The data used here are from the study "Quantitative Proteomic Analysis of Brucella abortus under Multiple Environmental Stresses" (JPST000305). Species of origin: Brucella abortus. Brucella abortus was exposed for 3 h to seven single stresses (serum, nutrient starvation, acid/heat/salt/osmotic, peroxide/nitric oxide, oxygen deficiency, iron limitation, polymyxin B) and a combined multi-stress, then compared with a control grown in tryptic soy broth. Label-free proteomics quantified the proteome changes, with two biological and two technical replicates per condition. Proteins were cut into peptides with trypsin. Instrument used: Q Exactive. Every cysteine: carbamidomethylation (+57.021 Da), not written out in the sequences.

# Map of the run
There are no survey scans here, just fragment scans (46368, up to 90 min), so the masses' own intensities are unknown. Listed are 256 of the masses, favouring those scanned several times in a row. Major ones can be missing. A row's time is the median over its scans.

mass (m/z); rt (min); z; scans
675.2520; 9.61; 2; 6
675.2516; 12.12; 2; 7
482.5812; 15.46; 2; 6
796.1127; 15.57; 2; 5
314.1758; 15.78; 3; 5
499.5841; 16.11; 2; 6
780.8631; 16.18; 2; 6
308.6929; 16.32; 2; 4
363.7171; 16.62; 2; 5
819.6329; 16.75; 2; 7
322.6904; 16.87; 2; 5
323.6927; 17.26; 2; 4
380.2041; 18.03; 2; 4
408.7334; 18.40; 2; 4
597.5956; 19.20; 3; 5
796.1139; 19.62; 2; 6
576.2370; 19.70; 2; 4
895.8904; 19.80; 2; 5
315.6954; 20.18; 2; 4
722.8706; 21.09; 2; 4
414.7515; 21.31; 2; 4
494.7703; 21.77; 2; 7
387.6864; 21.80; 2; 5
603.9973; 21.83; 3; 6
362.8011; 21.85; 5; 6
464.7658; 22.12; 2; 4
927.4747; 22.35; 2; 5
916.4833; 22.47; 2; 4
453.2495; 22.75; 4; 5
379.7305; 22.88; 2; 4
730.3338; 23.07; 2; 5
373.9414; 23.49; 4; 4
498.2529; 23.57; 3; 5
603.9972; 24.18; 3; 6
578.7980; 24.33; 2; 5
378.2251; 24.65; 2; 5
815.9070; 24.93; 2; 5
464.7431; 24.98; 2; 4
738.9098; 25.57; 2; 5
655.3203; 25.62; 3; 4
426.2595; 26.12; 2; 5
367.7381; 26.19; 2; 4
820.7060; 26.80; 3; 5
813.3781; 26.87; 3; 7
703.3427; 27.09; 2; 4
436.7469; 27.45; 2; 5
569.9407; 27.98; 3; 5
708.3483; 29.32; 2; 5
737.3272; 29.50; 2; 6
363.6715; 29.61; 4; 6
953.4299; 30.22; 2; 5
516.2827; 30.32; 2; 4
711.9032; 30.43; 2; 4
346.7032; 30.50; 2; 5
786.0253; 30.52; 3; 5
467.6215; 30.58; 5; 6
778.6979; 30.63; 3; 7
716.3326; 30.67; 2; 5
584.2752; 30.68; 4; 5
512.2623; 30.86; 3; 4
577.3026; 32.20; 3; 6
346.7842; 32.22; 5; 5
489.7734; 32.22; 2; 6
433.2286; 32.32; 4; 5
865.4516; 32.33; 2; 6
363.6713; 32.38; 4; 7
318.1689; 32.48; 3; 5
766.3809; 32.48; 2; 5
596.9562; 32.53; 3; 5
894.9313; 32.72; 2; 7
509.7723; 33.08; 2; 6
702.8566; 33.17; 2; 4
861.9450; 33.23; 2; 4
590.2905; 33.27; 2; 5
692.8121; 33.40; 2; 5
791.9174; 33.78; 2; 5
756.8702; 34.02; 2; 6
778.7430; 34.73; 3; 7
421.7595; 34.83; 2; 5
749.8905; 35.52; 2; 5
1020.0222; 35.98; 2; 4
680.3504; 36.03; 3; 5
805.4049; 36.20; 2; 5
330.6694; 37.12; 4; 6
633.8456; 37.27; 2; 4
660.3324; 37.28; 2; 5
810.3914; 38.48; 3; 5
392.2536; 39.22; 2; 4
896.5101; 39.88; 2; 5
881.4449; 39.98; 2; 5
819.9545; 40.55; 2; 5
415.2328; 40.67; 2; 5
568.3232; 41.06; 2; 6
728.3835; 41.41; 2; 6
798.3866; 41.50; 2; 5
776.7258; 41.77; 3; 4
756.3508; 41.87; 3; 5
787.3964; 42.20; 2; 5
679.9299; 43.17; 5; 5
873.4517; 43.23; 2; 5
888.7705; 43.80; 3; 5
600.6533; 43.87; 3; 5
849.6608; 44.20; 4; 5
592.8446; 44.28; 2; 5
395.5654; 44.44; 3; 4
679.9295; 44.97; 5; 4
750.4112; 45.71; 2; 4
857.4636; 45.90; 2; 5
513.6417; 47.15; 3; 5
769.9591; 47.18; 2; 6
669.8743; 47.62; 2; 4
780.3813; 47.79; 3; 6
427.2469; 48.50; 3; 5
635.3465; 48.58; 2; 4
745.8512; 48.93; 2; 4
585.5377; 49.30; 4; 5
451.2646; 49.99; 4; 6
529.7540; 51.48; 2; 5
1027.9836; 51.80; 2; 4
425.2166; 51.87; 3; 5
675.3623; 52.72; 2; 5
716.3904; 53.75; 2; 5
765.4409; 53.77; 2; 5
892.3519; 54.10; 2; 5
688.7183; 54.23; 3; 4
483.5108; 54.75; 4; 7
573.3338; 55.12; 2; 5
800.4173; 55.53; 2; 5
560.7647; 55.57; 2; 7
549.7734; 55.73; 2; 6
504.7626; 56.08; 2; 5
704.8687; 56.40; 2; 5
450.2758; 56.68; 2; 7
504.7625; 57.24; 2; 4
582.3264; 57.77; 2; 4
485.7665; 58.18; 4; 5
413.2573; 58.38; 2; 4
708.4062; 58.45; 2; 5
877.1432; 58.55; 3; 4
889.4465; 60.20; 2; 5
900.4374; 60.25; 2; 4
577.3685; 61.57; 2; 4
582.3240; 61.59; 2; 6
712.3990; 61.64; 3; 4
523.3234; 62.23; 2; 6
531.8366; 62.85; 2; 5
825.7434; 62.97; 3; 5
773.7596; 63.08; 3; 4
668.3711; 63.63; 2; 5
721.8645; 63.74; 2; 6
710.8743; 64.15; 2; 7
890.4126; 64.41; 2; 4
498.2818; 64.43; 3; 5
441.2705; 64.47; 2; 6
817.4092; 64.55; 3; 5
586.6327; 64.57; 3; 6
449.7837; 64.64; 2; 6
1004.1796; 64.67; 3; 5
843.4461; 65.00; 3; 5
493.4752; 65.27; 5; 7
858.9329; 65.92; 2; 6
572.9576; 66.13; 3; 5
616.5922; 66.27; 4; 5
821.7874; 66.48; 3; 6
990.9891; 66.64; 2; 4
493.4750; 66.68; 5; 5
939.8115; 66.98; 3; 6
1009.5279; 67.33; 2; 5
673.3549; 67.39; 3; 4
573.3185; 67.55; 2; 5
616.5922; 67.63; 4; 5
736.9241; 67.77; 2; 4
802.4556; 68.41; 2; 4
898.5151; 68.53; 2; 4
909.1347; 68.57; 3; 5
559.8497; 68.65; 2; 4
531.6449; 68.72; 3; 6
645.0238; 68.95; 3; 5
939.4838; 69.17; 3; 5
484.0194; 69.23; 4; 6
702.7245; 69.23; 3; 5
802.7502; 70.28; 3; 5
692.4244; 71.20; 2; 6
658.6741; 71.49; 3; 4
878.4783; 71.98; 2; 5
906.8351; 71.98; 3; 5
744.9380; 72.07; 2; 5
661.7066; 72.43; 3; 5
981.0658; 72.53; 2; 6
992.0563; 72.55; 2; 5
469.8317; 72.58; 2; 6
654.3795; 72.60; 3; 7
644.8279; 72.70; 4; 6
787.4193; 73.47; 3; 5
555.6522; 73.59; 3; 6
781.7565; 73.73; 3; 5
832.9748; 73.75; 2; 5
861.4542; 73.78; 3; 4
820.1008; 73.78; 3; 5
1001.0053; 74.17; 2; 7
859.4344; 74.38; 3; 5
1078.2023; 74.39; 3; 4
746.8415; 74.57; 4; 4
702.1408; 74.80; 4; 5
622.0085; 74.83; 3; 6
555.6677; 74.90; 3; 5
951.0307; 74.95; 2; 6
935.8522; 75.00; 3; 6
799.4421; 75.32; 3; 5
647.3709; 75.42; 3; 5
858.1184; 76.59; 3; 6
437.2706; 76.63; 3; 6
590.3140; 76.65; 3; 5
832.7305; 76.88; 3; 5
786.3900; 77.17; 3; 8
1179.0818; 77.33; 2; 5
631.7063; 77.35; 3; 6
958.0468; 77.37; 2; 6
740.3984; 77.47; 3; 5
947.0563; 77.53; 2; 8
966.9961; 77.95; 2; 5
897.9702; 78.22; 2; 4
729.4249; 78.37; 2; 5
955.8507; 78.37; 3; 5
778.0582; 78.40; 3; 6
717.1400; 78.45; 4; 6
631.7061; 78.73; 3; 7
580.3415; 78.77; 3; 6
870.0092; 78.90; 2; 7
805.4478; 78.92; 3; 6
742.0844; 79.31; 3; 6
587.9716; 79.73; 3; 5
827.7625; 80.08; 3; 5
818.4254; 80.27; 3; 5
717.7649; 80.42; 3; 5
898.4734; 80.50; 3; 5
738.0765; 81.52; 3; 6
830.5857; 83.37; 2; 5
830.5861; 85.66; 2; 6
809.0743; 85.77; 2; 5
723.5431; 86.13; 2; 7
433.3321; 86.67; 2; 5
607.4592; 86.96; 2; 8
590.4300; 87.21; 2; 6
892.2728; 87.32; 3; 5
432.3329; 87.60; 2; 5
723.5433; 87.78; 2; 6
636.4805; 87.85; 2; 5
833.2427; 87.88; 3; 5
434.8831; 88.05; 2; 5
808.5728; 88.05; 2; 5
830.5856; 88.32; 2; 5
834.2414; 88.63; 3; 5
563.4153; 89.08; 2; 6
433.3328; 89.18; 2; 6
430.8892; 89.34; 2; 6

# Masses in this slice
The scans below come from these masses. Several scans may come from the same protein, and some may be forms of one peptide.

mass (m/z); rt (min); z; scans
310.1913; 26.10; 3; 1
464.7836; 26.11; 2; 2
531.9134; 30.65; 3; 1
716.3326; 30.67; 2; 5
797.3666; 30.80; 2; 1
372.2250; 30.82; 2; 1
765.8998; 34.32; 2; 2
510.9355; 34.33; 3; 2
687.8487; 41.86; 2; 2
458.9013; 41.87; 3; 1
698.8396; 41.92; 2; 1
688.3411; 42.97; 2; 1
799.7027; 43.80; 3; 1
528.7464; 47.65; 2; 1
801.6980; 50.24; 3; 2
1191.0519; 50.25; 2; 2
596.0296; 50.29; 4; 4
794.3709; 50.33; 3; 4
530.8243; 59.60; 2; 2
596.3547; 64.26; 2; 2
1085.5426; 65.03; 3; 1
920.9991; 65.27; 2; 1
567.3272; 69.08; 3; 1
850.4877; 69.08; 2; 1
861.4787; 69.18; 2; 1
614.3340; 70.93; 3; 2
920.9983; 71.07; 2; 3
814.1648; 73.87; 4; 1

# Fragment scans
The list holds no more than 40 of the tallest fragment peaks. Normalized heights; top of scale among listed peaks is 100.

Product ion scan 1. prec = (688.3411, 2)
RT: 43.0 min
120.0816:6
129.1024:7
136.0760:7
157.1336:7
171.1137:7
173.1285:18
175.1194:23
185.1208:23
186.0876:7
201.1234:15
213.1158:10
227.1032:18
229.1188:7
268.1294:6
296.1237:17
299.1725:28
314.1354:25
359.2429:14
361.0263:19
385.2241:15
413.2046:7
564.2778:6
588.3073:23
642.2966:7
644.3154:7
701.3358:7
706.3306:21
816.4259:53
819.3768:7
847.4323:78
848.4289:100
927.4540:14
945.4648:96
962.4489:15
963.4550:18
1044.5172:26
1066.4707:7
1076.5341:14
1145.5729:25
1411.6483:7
Best match: ETTVEEVNN[+0.9840]AIR [80%] / ETTVEEVN[+0.9840]NAIR [15%]
Source protein: Glyceraldehyde-3-phosphate dehydrogenase (gap, Q57BF2)
Labelled peaks (top candidate): {"175.1194": "y1", "314.1354": "b3-H2O", "359.2429": "y3", "413.2046": "b4-H2O", "564.2778": "y10-H2O^2", "588.3073": "y5", "816.4259": "y7", "927.4540": "y8-H2O", "945.4648": "y8", "1044.5172": "y9", "1145.5729": "y10"}

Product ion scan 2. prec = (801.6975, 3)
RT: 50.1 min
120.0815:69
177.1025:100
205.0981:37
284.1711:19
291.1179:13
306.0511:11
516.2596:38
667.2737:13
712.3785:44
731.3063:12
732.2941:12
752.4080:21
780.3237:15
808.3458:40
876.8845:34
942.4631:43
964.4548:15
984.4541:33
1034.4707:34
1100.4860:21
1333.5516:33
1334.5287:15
Best match: GFMTTIHSYTGDQPTLDTMHK plus a sodium ion in place of a proton (+21.982 Da), site not determined [40%]
Source protein: Glyceraldehyde-3-phosphate dehydrogenase (gap, Q57BF2), if the peptide is right
Labelled peaks: {"120.0815": "imm(F)", "177.1025": "a2", "205.0981": "b2", "284.1711": "y2", "516.2596": "y4", "667.2737": "b12^2", "731.3063": "b13^2", "808.3458": "y14^2", "876.8845": "y15^2", "942.4631": "y8", "1034.4707": "y18^2", "1333.5516": "b12"}

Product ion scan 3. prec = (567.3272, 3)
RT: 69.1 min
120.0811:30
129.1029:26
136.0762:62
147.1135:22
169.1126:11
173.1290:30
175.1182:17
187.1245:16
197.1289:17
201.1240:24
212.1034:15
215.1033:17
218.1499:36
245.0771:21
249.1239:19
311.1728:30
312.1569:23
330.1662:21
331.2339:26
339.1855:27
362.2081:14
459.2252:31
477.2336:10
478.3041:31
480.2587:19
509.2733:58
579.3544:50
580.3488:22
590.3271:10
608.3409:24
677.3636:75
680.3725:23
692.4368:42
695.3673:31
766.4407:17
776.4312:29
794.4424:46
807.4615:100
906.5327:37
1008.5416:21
Best match: VPTPNVSVVDLTFIAK [95%]
Source protein: Glyceraldehyde-3-phosphate dehydrogenase (gap, Q57BF2)
Labelled peaks: {"120.0811": "imm(F)", "129.1029": "y1-H2O", "147.1135": "y1", "197.1289": "b2", "201.1240": "y2-NH3", "212.1034": "PN internal", "215.1033": "VD internal", "218.1499": "y2", "249.1239": "TF internal", "311.1728": "PNV internal", "312.1569": "DLT-H2O internal", "330.1662": "DLT internal", "331.2339": "y3", "362.2081": "LTF internal", "477.2336": "DLTF internal", "478.3041": "y4", "509.2733": "b5", "579.3544": "y5", "580.3488": "a6", "590.3271": "b6-H2O", "608.3409": "b6", "677.3636": "b7-H2O", "692.4368": "y6", "695.3673": "b7", "776.4312": "b8-H2O", "794.4424": "b8", "807.4615": "y7", "906.5327": "y8", "1008.5416": "b10"}

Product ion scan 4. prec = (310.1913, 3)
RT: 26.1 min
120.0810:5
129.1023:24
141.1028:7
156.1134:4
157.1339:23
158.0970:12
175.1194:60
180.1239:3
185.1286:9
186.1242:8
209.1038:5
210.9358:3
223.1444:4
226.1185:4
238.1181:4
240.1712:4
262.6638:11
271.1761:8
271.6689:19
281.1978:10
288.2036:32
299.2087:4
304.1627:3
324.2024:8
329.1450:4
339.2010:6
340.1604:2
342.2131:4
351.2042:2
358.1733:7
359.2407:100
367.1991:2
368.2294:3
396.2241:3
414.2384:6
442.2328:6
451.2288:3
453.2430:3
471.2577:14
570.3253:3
Best match: GKLDGVAIR [99%]
Source protein: Glyceraldehyde-3-phosphate dehydrogenase (gap, Q57BF2)
Labelled peaks: {"141.1028": "b3-H2O^2", "157.1339": "AI-CO internal", "175.1194": "y1", "180.1239": "y3^2", "185.1286": "AI internal", "186.1242": "b2", "271.1761": "y2-NH3", "281.1978": "b3-H2O", "288.2036": "y2", "299.2087": "b3", "342.2131": "y3-NH3", "359.2407": "y3", "396.2241": "b4-H2O", "414.2384": "b4", "453.2430": "b5-H2O", "471.2577": "b5", "570.3253": "b6"}

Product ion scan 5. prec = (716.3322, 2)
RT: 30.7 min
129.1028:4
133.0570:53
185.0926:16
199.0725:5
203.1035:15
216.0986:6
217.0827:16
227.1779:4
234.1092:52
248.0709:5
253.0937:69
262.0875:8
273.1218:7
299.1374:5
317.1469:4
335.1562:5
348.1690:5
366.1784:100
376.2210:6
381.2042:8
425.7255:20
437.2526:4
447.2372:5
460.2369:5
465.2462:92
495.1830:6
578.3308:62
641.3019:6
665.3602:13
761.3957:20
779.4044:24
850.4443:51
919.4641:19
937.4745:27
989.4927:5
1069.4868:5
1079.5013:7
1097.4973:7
Best match: DHLVISNASCTTN [99%]
Source protein: Glyceraldehyde-3-phosphate dehydrogenase (gap, Q57BF2)
Labelled peaks: {"185.0926": "TT-H2O internal", "203.1035": "TT internal", "216.0986": "y2-H2O", "217.0827": "y2-NH3", "234.1092": "y2", "248.0709": "SC internal", "253.0937": "b2", "262.0875": "CT internal", "273.1218": "SNA internal", "317.1469": "y3-H2O", "335.1562": "y3", "348.1690": "b3-H2O", "366.1784": "b3", "381.2042": "b7-H2O^2", "425.7255": "b8^2", "437.2526": "a4", "447.2372": "b4-H2O", "460.2369": "b9-H2O^2", "465.2462": "b4", "495.1830": "y4", "578.3308": "b5", "641.3019": "b12-H2O^2", "665.3602": "b6", "761.3957": "b7-H2O", "779.4044": "b7", "850.4443": "b8", "919.4641": "b9-H2O", "937.4745": "b9", "1079.5013": "b10-H2O", "1097.4973": "b10"}

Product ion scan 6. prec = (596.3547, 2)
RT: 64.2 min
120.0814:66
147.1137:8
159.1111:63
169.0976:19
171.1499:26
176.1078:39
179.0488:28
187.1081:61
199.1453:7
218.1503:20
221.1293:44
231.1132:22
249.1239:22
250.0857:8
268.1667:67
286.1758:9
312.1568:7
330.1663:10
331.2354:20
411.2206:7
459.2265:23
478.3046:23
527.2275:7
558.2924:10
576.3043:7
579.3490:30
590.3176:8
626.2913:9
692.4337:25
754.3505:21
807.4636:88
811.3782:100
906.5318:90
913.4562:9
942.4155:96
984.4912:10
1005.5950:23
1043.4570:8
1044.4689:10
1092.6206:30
Relative to scan 3, this peptide measures about 508.26 Da lighter. Recurring here: that scan's y1, y2, y3, y4, y5, y6, y7 and y8. Shifted by that mass: scan 3's b7 to 187.1081 (b2 here), b8 to 286.1758 (b3 here).
Best match: VSVVDLTFIAK [99%]
Source protein: Glyceraldehyde-3-phosphate dehydrogenase (gap, Q57BF2)
Labelled peaks: {"120.0814": "imm(F)", "147.1137": "y1", "159.1111": "a2", "169.0976": "b2-H2O", "171.1499": "VV-CO internal", "187.1081": "b2", "199.1453": "VV internal", "218.1503": "y2", "221.1293": "TF-CO internal", "231.1132": "TF-H2O internal", "249.1239": "TF internal", "268.1667": "b3-H2O", "286.1758": "b3", "312.1568": "DLT-H2O internal", "330.1663": "DLT internal", "331.2354": "y3", "478.3046": "y4", "579.3490": "y5", "692.4337": "y6", "807.4636": "y7", "906.5318": "y8", "1005.5950": "y9", "1092.6206": "y10"}

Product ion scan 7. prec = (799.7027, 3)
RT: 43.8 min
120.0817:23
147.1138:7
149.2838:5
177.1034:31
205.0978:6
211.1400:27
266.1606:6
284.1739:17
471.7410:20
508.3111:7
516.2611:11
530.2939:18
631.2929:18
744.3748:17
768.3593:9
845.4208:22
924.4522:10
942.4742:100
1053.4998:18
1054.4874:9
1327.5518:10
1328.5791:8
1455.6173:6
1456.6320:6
Best match: GFM[+15.9949]TTIHSYTGDQPTLDTMHK [90%]
Source protein: Glyceraldehyde-3-phosphate dehydrogenase (gap, Q57BF2)
Labelled peaks: {"120.0817": "imm(F)", "147.1138": "y1", "177.1034": "a2", "205.0978": "b2", "266.1606": "y2-H2O", "284.1739": "y2", "471.7410": "y8^2", "516.2611": "y4", "631.2929": "y5", "744.3748": "y6", "845.4208": "y7", "924.4522": "y8-H2O", "942.4742": "y8", "1053.4998": "y9-NH3", "1327.5518": "b12", "1455.6173": "b13", "1456.6320": "b13 iso1"}

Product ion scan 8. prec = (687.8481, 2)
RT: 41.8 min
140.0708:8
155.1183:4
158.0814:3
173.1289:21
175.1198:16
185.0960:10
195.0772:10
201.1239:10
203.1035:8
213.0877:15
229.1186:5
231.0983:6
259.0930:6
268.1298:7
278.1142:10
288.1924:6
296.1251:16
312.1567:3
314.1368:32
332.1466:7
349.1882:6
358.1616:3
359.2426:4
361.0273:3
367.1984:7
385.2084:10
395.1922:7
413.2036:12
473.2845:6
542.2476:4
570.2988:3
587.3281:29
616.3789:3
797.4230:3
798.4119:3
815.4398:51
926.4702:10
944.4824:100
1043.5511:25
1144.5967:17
Best match: ETTVEEVNNAIR [99%]
Source protein: Glyceraldehyde-3-phosphate dehydrogenase (gap, Q57BF2)
Labelled peaks: {"173.1289": "TV-CO internal", "175.1198": "y1", "201.1239": "TV internal", "203.1035": "a2", "213.0877": "b2-H2O", "229.1186": "VE internal", "231.0983": "b2", "259.0930": "EE internal", "314.1368": "b3-H2O", "332.1466": "b3", "358.1616": "VEE internal", "359.2426": "y3", "413.2036": "b4-H2O", "473.2845": "y4", "542.2476": "b5-H2O", "570.2988": "y5-NH3", "587.3281": "y5", "797.4230": "y7-H2O", "798.4119": "y7-NH3", "815.4398": "y7", "926.4702": "y8-H2O", "944.4824": "y8", "1043.5511": "y9", "1144.5967": "y10"}

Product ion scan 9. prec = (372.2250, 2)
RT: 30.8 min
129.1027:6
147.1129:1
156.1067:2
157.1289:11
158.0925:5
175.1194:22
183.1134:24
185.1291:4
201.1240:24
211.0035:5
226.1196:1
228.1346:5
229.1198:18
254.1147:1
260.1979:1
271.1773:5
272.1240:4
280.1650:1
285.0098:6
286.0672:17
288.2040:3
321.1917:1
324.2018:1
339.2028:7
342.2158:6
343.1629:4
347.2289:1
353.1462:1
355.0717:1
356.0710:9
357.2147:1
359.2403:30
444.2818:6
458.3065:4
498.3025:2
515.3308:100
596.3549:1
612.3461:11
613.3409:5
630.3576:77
Relative to scan 4, the neutral mass is about 185.12 Da lighter. Shared peaks include scan 4's y1, y2 and y3. Shifted by that mass: scan 4's b4 to 229.1198 (b2 here).
Best match: LDGVAIR [99%]
Source protein: Glyceraldehyde-3-phosphate dehydrogenase (gap, Q57BF2)
Labelled peaks: {"158.0925": "y1-NH3", "175.1194": "y1", "185.1291": "AI internal", "201.1240": "a2", "228.1346": "GVA internal", "229.1198": "b2", "271.1773": "y2-NH3", "272.1240": "DGV internal", "288.2040": "y2", "342.2158": "y3-NH3", "343.1629": "DGVA internal", "359.2403": "y3", "458.3065": "y4", "498.3025": "y5-NH3", "515.3308": "y5", "612.3461": "y6-H2O", "630.3576": "y6"}

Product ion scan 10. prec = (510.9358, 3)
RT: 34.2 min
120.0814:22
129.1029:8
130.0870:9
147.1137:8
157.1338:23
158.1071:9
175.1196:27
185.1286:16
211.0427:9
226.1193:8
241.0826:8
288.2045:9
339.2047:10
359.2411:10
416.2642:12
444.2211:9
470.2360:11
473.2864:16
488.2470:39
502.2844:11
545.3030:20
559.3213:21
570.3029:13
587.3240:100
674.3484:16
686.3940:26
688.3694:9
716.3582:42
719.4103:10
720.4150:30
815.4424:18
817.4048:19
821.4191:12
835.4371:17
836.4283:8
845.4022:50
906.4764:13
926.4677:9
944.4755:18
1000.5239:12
Against scan 8, the neutral mass is about 156.10 Da heavier. The peaks in common include that scan's y1, y3, y4 and y7. Moved by the same mass: scan 8's b3 to 488.2470 (b4 here).
Best match: RETTVEEVNNAIR [99%]
Source protein: Glyceraldehyde-3-phosphate dehydrogenase (gap, Q57BF2)
Labelled peaks: {"157.1338": "AI-CO internal", "175.1196": "y1", "185.1286": "AI internal", "288.2045": "y2", "359.2411": "y3", "470.2360": "b4-H2O", "473.2864": "y4", "488.2470": "b4", "559.3213": "a5", "570.3029": "y5-NH3", "587.3240": "b5", "686.3940": "y6", "688.3694": "a6", "716.3582": "b6", "815.4424": "y7", "817.4048": "a7", "845.4022": "b7", "926.4677": "b8-H2O", "944.4755": "b8"}

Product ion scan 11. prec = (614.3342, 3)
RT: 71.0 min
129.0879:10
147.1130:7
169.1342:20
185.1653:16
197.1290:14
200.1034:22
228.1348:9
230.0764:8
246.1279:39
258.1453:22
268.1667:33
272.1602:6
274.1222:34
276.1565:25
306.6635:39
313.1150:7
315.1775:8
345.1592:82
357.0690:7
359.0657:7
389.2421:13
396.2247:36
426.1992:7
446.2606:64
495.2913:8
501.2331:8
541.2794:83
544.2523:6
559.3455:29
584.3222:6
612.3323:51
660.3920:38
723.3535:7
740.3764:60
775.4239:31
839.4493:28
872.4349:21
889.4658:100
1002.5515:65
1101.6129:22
Best match: CLAPVAQVLNDTIGIEK [99%]
Source protein: Glyceraldehyde-3-phosphate dehydrogenase (gap, Q57BF2)
Labelled peaks: {"147.1130": "y1", "169.1342": "PV-CO internal", "197.1290": "PV internal", "200.1034": "AQ internal", "228.1348": "QV internal", "230.0764": "ND internal", "246.1279": "a2", "258.1453": "y2-H2O", "268.1667": "APV internal", "272.1602": "TIG internal", "274.1222": "b2", "276.1565": "y2", "345.1592": "b3", "389.2421": "y3", "396.2247": "PVAQ internal", "446.2606": "y4", "495.2913": "PVAQV internal", "541.2794": "b5", "559.3455": "y5", "660.3920": "y6", "723.3535": "b7-NH3", "740.3764": "b7", "775.4239": "y7", "839.4493": "b8", "872.4349": "y8-NH3", "889.4658": "y8", "1002.5515": "y9", "1101.6129": "y10"}

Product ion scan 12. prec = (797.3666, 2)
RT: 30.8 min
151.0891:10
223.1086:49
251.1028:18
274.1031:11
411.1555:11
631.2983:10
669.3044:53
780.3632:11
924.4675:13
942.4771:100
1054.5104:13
Best match: SYTGDQPTLDTMHK [60%]
Source protein: Glyceraldehyde-3-phosphate dehydrogenase (gap, Q57BF2), if the peptide is right
Labelled peaks: {"223.1086": "a2", "251.1028": "b2", "274.1031": "TGD internal", "631.2983": "y5", "924.4675": "y8-H2O", "942.4771": "y8"}

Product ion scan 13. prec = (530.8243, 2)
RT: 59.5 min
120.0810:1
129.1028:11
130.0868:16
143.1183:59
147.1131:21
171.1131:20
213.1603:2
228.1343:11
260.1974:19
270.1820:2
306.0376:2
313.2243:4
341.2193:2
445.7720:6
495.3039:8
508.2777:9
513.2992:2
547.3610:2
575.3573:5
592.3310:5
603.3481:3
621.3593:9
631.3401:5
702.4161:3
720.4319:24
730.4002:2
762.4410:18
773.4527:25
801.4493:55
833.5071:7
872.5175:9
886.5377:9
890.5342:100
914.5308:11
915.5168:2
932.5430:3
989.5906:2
Best match: AVGLVLPELK + a sodium ion in place of a proton (+21.982 Da) (site open) [90%]
Source protein: Glyceraldehyde-3-phosphate dehydrogenase (gap, Q57BF2)
Labelled peaks: {"129.1028": "y1-H2O", "130.0868": "y1-NH3", "143.1183": "a2", "147.1131": "y1", "171.1131": "b2", "213.1603": "LV internal", "228.1343": "b3", "260.1974": "y2", "270.1820": "VGL internal", "313.2243": "a4", "341.2193": "b4", "445.7720": "y8^2", "495.3039": "y9^2", "508.2777": "y4", "603.3481": "y5-H2O", "621.3593": "y5", "702.4161": "y6-H2O", "720.4319": "y6", "773.4527": "a8", "801.4493": "b8", "833.5071": "y7", "872.5175": "y8-H2O", "886.5377": "a9", "890.5342": "y8", "914.5308": "b9", "989.5906": "y9"}

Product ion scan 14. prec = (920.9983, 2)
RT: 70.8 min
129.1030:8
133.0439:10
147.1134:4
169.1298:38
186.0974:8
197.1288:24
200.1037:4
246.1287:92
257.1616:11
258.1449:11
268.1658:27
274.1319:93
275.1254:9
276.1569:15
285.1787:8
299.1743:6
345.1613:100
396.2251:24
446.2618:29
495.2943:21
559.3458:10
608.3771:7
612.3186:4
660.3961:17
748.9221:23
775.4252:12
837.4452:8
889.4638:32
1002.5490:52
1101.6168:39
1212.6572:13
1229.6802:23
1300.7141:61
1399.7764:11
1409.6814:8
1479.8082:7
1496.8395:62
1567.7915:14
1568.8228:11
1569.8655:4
The same neutral mass as scan 11, in a different charge state and at about the same time. The peaks in common include scan 11's y2, y4, y5, y6, y7, y8, y9 and y10.
Best match: CLAPVAQVLNDTIGIEK [99%]
Source protein: Glyceraldehyde-3-phosphate dehydrogenase (gap, Q57BF2)
Labelled peaks: {"129.1030": "y1-H2O", "133.0439": "a1", "147.1134": "y1", "197.1288": "PV internal", "200.1037": "AQ internal", "246.1287": "a2", "258.1449": "y2-H2O", "268.1658": "APV internal", "276.1569": "y2", "299.1743": "VAQ internal", "345.1613": "b3", "396.2251": "PVAQ internal", "446.2618": "y4", "495.2943": "PVAQV internal", "559.3458": "y5", "608.3771": "PVAQVL internal", "612.3186": "b6", "660.3961": "y6", "748.9221": "y14^2", "775.4252": "y7", "889.4638": "y8", "1002.5490": "y9", "1101.6168": "y10", "1212.6572": "y11-NH3", "1229.6802": "y11", "1300.7141": "y12", "1399.7764": "y13", "1479.8082": "y14-NH3", "1496.8395": "y14"}

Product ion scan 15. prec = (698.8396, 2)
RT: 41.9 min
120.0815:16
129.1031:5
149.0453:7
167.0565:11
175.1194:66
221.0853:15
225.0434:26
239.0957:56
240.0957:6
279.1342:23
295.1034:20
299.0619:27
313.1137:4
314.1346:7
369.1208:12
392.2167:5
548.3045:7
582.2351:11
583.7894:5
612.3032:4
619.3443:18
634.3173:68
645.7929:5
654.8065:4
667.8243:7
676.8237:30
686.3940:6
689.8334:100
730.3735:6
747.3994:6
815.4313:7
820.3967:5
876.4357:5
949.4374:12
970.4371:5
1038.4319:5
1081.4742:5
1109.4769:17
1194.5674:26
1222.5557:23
Best match: unassigned

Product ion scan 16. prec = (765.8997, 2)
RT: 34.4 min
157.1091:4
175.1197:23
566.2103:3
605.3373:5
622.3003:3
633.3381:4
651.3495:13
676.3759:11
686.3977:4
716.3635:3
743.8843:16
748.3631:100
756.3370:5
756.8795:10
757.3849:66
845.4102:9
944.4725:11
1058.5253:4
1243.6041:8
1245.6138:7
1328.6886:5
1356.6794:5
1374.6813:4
Same neutral mass as scan 10, in a different charge state and at about the same time. Shared peaks include that scan's b6, b7, b8, y1 and y6.
Best match: RETTVEEVNNAIR [99%]
Source protein: Glyceraldehyde-3-phosphate dehydrogenase (gap, Q57BF2)
Labelled peaks: {"157.1091": "y1-H2O", "175.1197": "y1", "622.3003": "b11^2", "686.3977": "y6", "716.3635": "b6", "756.8795": "p-H2O^2", "757.3849": "p-NH3^2", "845.4102": "b7", "944.4725": "b8", "1058.5253": "b9", "1243.6041": "b11", "1328.6886": "a12", "1356.6794": "b12", "1374.6813": "y12"}

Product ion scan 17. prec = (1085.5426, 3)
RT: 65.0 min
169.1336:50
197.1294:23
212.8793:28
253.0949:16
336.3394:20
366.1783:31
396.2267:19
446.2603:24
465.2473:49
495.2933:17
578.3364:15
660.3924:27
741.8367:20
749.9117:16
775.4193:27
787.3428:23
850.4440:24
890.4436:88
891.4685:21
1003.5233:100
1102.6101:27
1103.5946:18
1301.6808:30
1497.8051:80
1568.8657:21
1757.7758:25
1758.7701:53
Relative to scan 14, this peptide measures about 1413.62 Da heavier. Shared peaks include that scan's y4, y6 and y7.
Best match: DHLVISNASCTTNCLAPVAQVLN[+0.9840]DTIGIEK [99%]
Source protein: Glyceraldehyde-3-phosphate dehydrogenase (gap, Q57BF2)
Labelled peaks: {"169.1336": "PV-CO internal", "197.1294": "PV internal", "253.0949": "b2", "366.1783": "b3", "396.2267": "PVAQ internal", "446.2603": "y4", "465.2473": "b4", "495.2933": "PVAQV internal", "578.3364": "b5", "660.3924": "y6", "775.4193": "y7", "787.3428": "b14^2", "850.4440": "b8", "890.4436": "y8", "1003.5233": "y9", "1102.6101": "y10", "1301.6808": "y12", "1497.8051": "y14", "1568.8657": "y15", "1757.7758": "b16", "1758.7701": "b16 iso1"}

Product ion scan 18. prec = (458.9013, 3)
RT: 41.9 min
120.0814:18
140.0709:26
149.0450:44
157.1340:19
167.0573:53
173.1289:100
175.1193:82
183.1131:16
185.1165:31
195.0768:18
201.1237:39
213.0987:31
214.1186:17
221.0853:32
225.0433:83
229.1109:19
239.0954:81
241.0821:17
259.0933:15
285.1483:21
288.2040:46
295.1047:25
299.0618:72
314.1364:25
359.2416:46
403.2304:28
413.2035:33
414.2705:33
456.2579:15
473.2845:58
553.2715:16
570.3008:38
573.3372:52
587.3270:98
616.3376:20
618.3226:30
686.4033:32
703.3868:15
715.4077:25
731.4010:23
The same neutral mass as scan 8, at another charge and at about the same time. Shared peaks include scan 8's y1, y3, y4 and y5.
Best match: ETTVEEVNNAIR [99%]
Source protein: Glyceraldehyde-3-phosphate dehydrogenase (gap, Q57BF2)
Labelled peaks: {"175.1193": "y1", "288.2040": "y2", "314.1364": "b3-H2O", "359.2416": "y3", "413.2035": "b4-H2O", "456.2579": "y4-NH3", "473.2845": "y4", "570.3008": "y5-NH3", "587.3270": "y5", "686.4033": "y6"}

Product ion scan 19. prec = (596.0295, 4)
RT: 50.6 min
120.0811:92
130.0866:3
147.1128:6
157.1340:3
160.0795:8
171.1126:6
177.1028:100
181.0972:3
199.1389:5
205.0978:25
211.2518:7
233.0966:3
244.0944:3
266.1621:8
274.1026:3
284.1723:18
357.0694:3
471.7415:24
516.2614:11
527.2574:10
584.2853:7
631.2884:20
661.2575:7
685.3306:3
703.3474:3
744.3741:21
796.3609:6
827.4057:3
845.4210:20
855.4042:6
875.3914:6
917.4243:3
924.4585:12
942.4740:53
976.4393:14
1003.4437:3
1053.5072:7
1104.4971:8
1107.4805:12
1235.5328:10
Compared with scan 7, the neutral mass is about 16.00 Da lighter. Recurring here: that scan's y1, y2, y4, y5, y6, y7, y8 and y8^2.
Best match: GFMTTIHSYTGDQPTLDTMHK [90%]
Source protein: Glyceraldehyde-3-phosphate dehydrogenase (gap, Q57BF2)
Labelled peaks: {"120.0811": "imm(F)", "130.0866": "y1-NH3", "147.1128": "y1", "177.1028": "a2", "205.0978": "b2", "233.0966": "MT internal", "244.0944": "DQ internal", "266.1621": "y2-H2O", "274.1026": "TGD internal", "284.1723": "y2", "471.7415": "y8^2", "516.2614": "y4", "527.2574": "y9-NH3^2", "631.2884": "y5", "744.3741": "y6", "827.4057": "y7-H2O", "845.4210": "y7", "924.4585": "y8-H2O", "942.4740": "y8", "1053.5072": "y9-NH3"}

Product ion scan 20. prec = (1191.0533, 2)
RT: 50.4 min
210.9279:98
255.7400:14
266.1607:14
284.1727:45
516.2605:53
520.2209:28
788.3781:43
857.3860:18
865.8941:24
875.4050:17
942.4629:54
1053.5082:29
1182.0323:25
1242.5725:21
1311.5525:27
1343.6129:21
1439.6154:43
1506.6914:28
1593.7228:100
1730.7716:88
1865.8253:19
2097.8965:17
The same neutral mass as scan 19, at another charge and at about the same time. Shared peaks include scan 19's y2, y4 and y8.
Best match: GFMTTIHSYTGDQPTLDTMHK [90%]
Source protein: Glyceraldehyde-3-phosphate dehydrogenase (gap, Q57BF2)
Labelled peaks: {"266.1607": "y2-H2O", "284.1727": "y2", "516.2605": "y4", "520.2209": "b5-H2O", "788.3781": "b7", "857.3860": "b8-H2O", "865.8941": "y15^2", "875.4050": "b8", "942.4629": "y8", "1053.5082": "y9-NH3", "1182.0323": "p-H2O^2", "1242.5725": "y11", "1311.5525": "b12", "1343.6129": "y12", "1439.6154": "b13", "1506.6914": "y13", "1593.7228": "y14", "1730.7716": "y15", "1865.8253": "b17", "2097.8965": "b19"}

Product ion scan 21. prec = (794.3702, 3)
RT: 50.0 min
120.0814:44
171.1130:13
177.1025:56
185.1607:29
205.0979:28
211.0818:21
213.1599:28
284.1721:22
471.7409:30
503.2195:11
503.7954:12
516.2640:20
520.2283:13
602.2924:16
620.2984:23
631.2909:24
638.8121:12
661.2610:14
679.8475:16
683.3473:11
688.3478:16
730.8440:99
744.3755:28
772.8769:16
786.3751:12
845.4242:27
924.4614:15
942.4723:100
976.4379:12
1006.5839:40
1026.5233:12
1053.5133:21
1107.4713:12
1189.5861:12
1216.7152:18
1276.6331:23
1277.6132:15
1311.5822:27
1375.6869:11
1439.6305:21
The same neutral mass as scan 19, at another charge. Recurring here: that scan's b2, y2, y4, y5, y6, y7, y8 and y8^2.
Best match: GFMTTIHSYTGDQPTLDTMHK [90%]
Source protein: Glyceraldehyde-3-phosphate dehydrogenase (gap, Q57BF2)
Labelled peaks: {"120.0814": "imm(F)", "177.1025": "a2", "205.0979": "b2", "284.1721": "y2", "471.7409": "y8^2", "516.2640": "y4", "520.2283": "b5-H2O", "631.2909": "y5", "744.3755": "y6", "845.4242": "y7", "924.4614": "y8-H2O", "942.4723": "y8", "1053.5133": "y9-NH3", "1311.5822": "b12", "1439.6305": "b13"}

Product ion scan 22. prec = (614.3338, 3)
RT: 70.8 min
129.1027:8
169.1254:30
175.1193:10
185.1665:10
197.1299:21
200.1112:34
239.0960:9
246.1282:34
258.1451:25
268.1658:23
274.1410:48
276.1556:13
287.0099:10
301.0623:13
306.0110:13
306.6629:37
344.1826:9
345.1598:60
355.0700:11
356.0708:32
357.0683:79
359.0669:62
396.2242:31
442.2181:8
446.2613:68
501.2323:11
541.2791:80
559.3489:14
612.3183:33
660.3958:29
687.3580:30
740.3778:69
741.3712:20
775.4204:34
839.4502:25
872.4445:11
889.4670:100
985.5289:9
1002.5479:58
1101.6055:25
Same precursor as scan 11 and at about the same time. The peaks in common include scan 11's y2, y4, y5, y6, y7, y8, y9 and y10.
Best match: CLAPVAQVLNDTIGIEK [99%]
Source protein: Glyceraldehyde-3-phosphate dehydrogenase (gap, Q57BF2)
Labelled peaks: {"129.1027": "y1-H2O", "197.1299": "PV internal", "246.1282": "a2", "258.1451": "y2-H2O", "268.1658": "APV internal", "276.1556": "y2", "345.1598": "b3", "396.2242": "PVAQ internal", "442.2181": "b4", "446.2613": "y4", "541.2791": "b5", "559.3489": "y5", "612.3183": "b6", "660.3958": "y6", "740.3778": "b7", "775.4204": "y7", "839.4502": "b8", "872.4445": "y8-NH3", "889.4670": "y8", "985.5289": "y9-NH3", "1002.5479": "y9", "1101.6055": "y10"}

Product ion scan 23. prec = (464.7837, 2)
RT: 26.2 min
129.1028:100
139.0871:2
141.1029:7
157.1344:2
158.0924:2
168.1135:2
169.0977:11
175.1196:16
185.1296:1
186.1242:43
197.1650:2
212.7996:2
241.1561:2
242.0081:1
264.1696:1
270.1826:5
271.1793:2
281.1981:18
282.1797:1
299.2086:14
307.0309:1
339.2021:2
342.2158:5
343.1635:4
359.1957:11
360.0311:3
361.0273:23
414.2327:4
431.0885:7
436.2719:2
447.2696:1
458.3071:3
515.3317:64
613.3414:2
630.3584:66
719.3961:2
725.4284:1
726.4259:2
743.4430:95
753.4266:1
The same neutral mass as scan 4, at another charge and at about the same time. Shared peaks include scan 4's b2, b3, b4 and y1.
Best match: GKLDGVAIR [99%]
Source protein: Glyceraldehyde-3-phosphate dehydrogenase (gap, Q57BF2)
Labelled peaks: {"157.1344": "AI-CO internal", "158.0924": "y1-NH3", "168.1135": "b2-H2O", "169.0977": "b2-NH3", "175.1196": "y1", "185.1296": "AI internal", "186.1242": "b2", "271.1793": "y2-NH3", "281.1981": "b3-H2O", "282.1797": "b3-NH3", "299.2086": "b3", "342.2158": "y3-NH3", "343.1635": "DGVA internal", "414.2327": "b4", "436.2719": "y8^2", "458.3071": "y4", "515.3317": "y5", "630.3584": "y6", "725.4284": "y7-H2O", "743.4430": "y7"}

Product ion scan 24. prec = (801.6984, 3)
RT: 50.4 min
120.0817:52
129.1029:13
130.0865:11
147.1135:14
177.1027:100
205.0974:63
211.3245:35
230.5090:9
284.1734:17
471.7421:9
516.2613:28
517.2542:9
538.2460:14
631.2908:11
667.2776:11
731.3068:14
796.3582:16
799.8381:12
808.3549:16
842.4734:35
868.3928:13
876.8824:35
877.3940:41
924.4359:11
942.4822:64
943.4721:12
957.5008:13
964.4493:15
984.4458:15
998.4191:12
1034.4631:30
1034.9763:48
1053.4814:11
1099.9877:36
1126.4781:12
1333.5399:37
Against scan 20, the neutral mass is about 21.98 Da heavier. Recurring here: scan 20's y2, y4 and y8. Shifted by that mass, divided by the ion's charge: that scan's b12 to 1333.5399, y15^2 to 876.8824.
Best match: GFMTTIHSYTGDQPTLDTMHK, carrying a sodium ion in place of a proton (+21.982 Da) at an undetermined site [90%]
Source protein: Glyceraldehyde-3-phosphate dehydrogenase (gap, Q57BF2)
Labelled peaks: {"120.0817": "imm(F)", "129.1029": "y1-H2O", "130.0865": "y1-NH3", "147.1135": "y1", "177.1027": "a2", "205.0974": "b2", "284.1734": "y2", "471.7421": "y8^2", "516.2613": "y4", "631.2908": "y5", "667.2776": "b12^2", "731.3068": "b13^2", "799.8381": "y14-NH3^2", "808.3549": "y14^2", "876.8824": "y15^2", "924.4359": "y16-H2O^2", "942.4822": "y8", "1034.4631": "y18^2", "1099.9877": "y19^2", "1333.5399": "b12"}

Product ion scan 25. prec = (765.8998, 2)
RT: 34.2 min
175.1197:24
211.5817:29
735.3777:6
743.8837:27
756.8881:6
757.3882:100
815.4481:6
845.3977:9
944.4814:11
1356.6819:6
The same precursor as scan 16 and at about the same time. Recurring here: that scan's b7, b8, b12 and y1.
Best match: RETTVEEVNNAIR [90%]
Source protein: Glyceraldehyde-3-phosphate dehydrogenase (gap, Q57BF2)
Labelled peaks: {"175.1197": "y1", "756.8881": "p-H2O^2", "757.3882": "p-NH3^2", "815.4481": "y7", "845.3977": "b7", "944.4814": "b8", "1356.6819": "b12"}

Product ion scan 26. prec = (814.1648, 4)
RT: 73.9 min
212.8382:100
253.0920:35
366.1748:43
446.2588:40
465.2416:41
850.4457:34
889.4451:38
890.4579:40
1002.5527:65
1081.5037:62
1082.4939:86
Relative to scan 17, this peptide measures about 0.98 Da lighter. Recurring here: scan 17's b2, b3, b4, b8 and y4. Moved by the same mass: that scan's y9 to 1002.5527.
Best match: DHLVISNASCTTNCLAPVAQVLNDTIGIEK [60%]
Source protein: Glyceraldehyde-3-phosphate dehydrogenase (gap, Q57BF2), if the peptide is right
Labelled peaks: {"253.0920": "b2", "366.1748": "b3", "446.2588": "y4", "465.2416": "b4", "850.4457": "b8", "889.4451": "y8", "1002.5527": "y9"}

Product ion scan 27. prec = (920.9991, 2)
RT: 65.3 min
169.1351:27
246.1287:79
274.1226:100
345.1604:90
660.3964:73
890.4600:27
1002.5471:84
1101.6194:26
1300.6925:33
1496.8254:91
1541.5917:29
Same precursor as scan 14, but 6 min earlier. The peaks in common include scan 14's b3, y6, y9, y10 and y14.
Best match: CLAPVAQVLNDTIGIEK [90%]
Source protein: Glyceraldehyde-3-phosphate dehydrogenase (gap, Q57BF2)
Labelled peaks: {"246.1287": "a2", "274.1226": "b2", "345.1604": "b3", "660.3964": "y6", "1002.5471": "y9", "1101.6194": "y10", "1496.8254": "y14"}

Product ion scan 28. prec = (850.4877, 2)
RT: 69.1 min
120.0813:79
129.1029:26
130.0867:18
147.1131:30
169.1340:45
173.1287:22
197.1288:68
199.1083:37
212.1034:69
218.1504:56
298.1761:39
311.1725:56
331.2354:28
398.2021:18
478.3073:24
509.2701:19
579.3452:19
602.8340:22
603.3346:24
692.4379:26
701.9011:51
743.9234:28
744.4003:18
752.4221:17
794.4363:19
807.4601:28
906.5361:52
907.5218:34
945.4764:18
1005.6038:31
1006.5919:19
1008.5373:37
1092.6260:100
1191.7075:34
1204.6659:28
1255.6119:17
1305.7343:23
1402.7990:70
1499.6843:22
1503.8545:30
The same neutral mass as scan 3, at another charge and at about the same time. Shared peaks include scan 3's y1, y2, y3, y4, y5, y6, y7 and y8.
Best match: VPTPNVSVVDLTFIAK [99%]
Source protein: Glyceraldehyde-3-phosphate dehydrogenase (gap, Q57BF2)
Labelled peaks: {"120.0813": "imm(F)", "129.1029": "y1-H2O", "130.0867": "y1-NH3", "147.1131": "y1", "169.1340": "a2", "197.1288": "b2", "199.1083": "PT internal", "212.1034": "PN internal", "218.1504": "y2", "298.1761": "b3", "311.1725": "PNV internal", "331.2354": "y3", "398.2021": "PNVS internal", "478.3073": "y4", "509.2701": "b5", "579.3452": "y5", "692.4379": "y6", "701.9011": "y13^2", "743.9234": "y14-NH3^2", "752.4221": "y14^2", "794.4363": "b8", "807.4601": "y7", "906.5361": "y8", "1005.6038": "y9", "1008.5373": "b10", "1092.6260": "y10", "1191.7075": "y11", "1204.6659": "b12-H2O", "1305.7343": "y12", "1402.7990": "y13", "1503.8545": "y14"}

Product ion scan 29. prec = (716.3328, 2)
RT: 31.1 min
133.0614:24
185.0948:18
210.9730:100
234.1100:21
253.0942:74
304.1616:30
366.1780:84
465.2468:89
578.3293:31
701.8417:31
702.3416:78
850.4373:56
Same precursor as scan 5 and at about the same time. Shared peaks include scan 5's b2, b3, b4, b5, b8 and y2.
Best match: DHLVISNASCTTN [99%]
Source protein: Glyceraldehyde-3-phosphate dehydrogenase (gap, Q57BF2)
Labelled peaks: {"133.0614": "y1", "234.1100": "y2", "253.0942": "b2", "366.1780": "b3", "465.2468": "b4", "578.3293": "b5", "850.4373": "b8"}

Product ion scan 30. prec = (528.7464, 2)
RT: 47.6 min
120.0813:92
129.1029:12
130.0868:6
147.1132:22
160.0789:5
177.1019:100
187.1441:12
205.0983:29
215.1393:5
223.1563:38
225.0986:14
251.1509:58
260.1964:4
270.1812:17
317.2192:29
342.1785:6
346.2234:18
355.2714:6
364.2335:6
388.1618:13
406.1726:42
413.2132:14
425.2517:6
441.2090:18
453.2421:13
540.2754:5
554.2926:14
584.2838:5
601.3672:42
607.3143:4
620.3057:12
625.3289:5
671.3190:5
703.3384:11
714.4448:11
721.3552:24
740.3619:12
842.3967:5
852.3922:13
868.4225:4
Best match: GFMTTIHSY [99%]
Source protein: Glyceraldehyde-3-phosphate dehydrogenase (gap, Q57BF2)
Labelled peaks: {"120.0813": "imm(F)", "177.1019": "a2", "187.1441": "TI-CO internal", "205.0983": "b2", "215.1393": "TI internal", "223.1563": "IH-CO internal", "225.0986": "HS internal", "251.1509": "IH internal", "388.1618": "y3-H2O", "406.1726": "y3", "620.3057": "y5", "703.3384": "y6-H2O", "721.3552": "y6", "852.3922": "y7"}

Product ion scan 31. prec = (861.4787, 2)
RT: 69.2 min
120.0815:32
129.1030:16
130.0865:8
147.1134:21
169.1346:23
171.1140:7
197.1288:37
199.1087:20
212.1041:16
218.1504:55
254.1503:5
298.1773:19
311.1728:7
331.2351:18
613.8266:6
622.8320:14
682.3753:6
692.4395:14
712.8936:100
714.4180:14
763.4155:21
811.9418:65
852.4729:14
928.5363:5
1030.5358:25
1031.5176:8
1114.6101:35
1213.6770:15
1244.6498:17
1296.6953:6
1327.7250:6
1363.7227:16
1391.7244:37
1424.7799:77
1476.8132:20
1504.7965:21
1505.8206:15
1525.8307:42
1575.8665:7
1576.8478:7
Compared with scan 28, this peptide measures about 21.98 Da heavier. The peaks in common include that scan's b2, b3, y1, y2, y3 and y6. Moved by the same mass, divided by the ion's charge: scan 28's y10 to 1114.6101, y11 to 1213.6770, y12 to 1327.7250, y13 to 1424.7799, y13^2 to 712.8936.
Best match: VPTPNVSVVDLTFIAK with a sodium ion in place of a proton (+21.982 Da); the site is not settled [90%]
Source protein: Glyceraldehyde-3-phosphate dehydrogenase (gap, Q57BF2)
Labelled peaks: {"120.0815": "imm(F)", "129.1030": "y1-H2O", "130.0865": "y1-NH3", "147.1134": "y1", "169.1346": "a2", "171.1140": "PT-CO internal", "197.1288": "b2", "199.1087": "PT internal", "212.1041": "PN internal", "218.1504": "y2", "298.1773": "b3", "311.1728": "PNV internal", "331.2351": "y3", "692.4395": "y6", "712.8936": "y13^2", "763.4155": "y14^2", "811.9418": "y15^2", "852.4729": "p-H2O^2", "1114.6101": "y10", "1213.6770": "y11", "1244.6498": "b12", "1327.7250": "y12", "1363.7227": "a13", "1391.7244": "b13", "1424.7799": "y13", "1476.8132": "a14", "1504.7965": "b14", "1525.8307": "y14"}

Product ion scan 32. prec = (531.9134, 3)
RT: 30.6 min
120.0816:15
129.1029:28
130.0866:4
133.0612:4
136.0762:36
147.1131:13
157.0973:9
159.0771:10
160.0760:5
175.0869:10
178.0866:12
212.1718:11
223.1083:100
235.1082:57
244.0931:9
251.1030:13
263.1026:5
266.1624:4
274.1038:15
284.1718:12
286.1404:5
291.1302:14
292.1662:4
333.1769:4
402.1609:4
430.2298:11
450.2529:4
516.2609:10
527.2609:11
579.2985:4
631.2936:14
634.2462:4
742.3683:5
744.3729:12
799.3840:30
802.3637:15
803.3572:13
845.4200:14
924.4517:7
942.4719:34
Compared with scan 21, the neutral mass is about 787.37 Da lighter. Shared peaks include scan 21's y2, y4, y5, y6, y7 and y8.
Best match: SYTGDQPTLDTMHK [99%]
Source protein: Glyceraldehyde-3-phosphate dehydrogenase (gap, Q57BF2)
Labelled peaks: {"129.1029": "y1-H2O", "130.0866": "y1-NH3", "136.0762": "imm(Y)", "147.1131": "y1", "159.0771": "TG internal", "223.1083": "a2", "244.0931": "DQ internal", "251.1030": "b2", "266.1624": "y2-H2O", "274.1038": "TGD internal", "284.1718": "y2", "402.1609": "TGDQ internal", "516.2609": "y4", "527.2609": "y9-NH3^2", "631.2936": "y5", "634.2462": "b6-H2O", "744.3729": "y6", "845.4200": "y7", "942.4719": "y8"}

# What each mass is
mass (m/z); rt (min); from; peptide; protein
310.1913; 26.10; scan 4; GKLDGVAIR; gap
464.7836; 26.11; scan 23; GKLDGVAIR; gap
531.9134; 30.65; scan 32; SYTGDQPTLDTMHK; gap
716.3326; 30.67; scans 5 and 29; DHLVISNASCTTN; gap
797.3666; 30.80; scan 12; SYTGDQPTLDTMHK (uncertain); gap, if the peptide is right
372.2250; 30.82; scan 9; LDGVAIR; gap
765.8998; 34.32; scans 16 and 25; RETTVEEVNNAIR; gap
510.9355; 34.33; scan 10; RETTVEEVNNAIR; gap
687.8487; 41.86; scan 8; ETTVEEVNNAIR; gap
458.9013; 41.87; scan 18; ETTVEEVNNAIR; gap
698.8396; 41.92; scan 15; unlabelled; -
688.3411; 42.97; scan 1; ETTVEEVNN[+0.9840]AIR (site uncertain); gap
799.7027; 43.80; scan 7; GFM[+15.9949]TTIHSYTGDQPTLDTMHK; gap
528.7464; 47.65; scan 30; GFMTTIHSY; gap
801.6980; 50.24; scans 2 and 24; GFMTTIHSYTGDQPTLDTMHK, carrying a sodium ion in place of a proton (+21.982 Da) at an undetermined site; gap
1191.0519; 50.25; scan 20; GFMTTIHSYTGDQPTLDTMHK; gap
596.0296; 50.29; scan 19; GFMTTIHSYTGDQPTLDTMHK; gap
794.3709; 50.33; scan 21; GFMTTIHSYTGDQPTLDTMHK; gap
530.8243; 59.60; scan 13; AVGLVLPELK + a sodium ion in place of a proton (+21.982 Da) (site open); gap
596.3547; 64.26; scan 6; VSVVDLTFIAK; gap
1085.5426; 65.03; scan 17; DHLVISNASCTTNCLAPVAQVLN[+0.9840]DTIGIEK; gap
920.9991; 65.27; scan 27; CLAPVAQVLNDTIGIEK; gap
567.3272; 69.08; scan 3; VPTPNVSVVDLTFIAK; gap
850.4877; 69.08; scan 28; VPTPNVSVVDLTFIAK; gap
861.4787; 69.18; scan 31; VPTPNVSVVDLTFIAK + a sodium ion in place of a proton (+21.982 Da) (site open); gap
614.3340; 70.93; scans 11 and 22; CLAPVAQVLNDTIGIEK; gap
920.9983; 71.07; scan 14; CLAPVAQVLNDTIGIEK; gap
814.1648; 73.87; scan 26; DHLVISNASCTTNCLAPVAQVLNDTIGIEK (uncertain); gap, if the peptide is right

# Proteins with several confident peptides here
- Scans 1, 3, 4, 5, 6, 7, 8, 9, 10, 11, 13, 14, 16, 17, 18, 19, 20, 21, 22, 23, 24, 25, 27, 28, 29, 30, 31 and 32: 13 peptides of Glyceraldehyde-3-phosphate dehydrogenase (gap, Q57BF2). These scans cover residues 144-194 and 216-263 of its 335 residues. Scans 2, 12 and 26 may belong here too.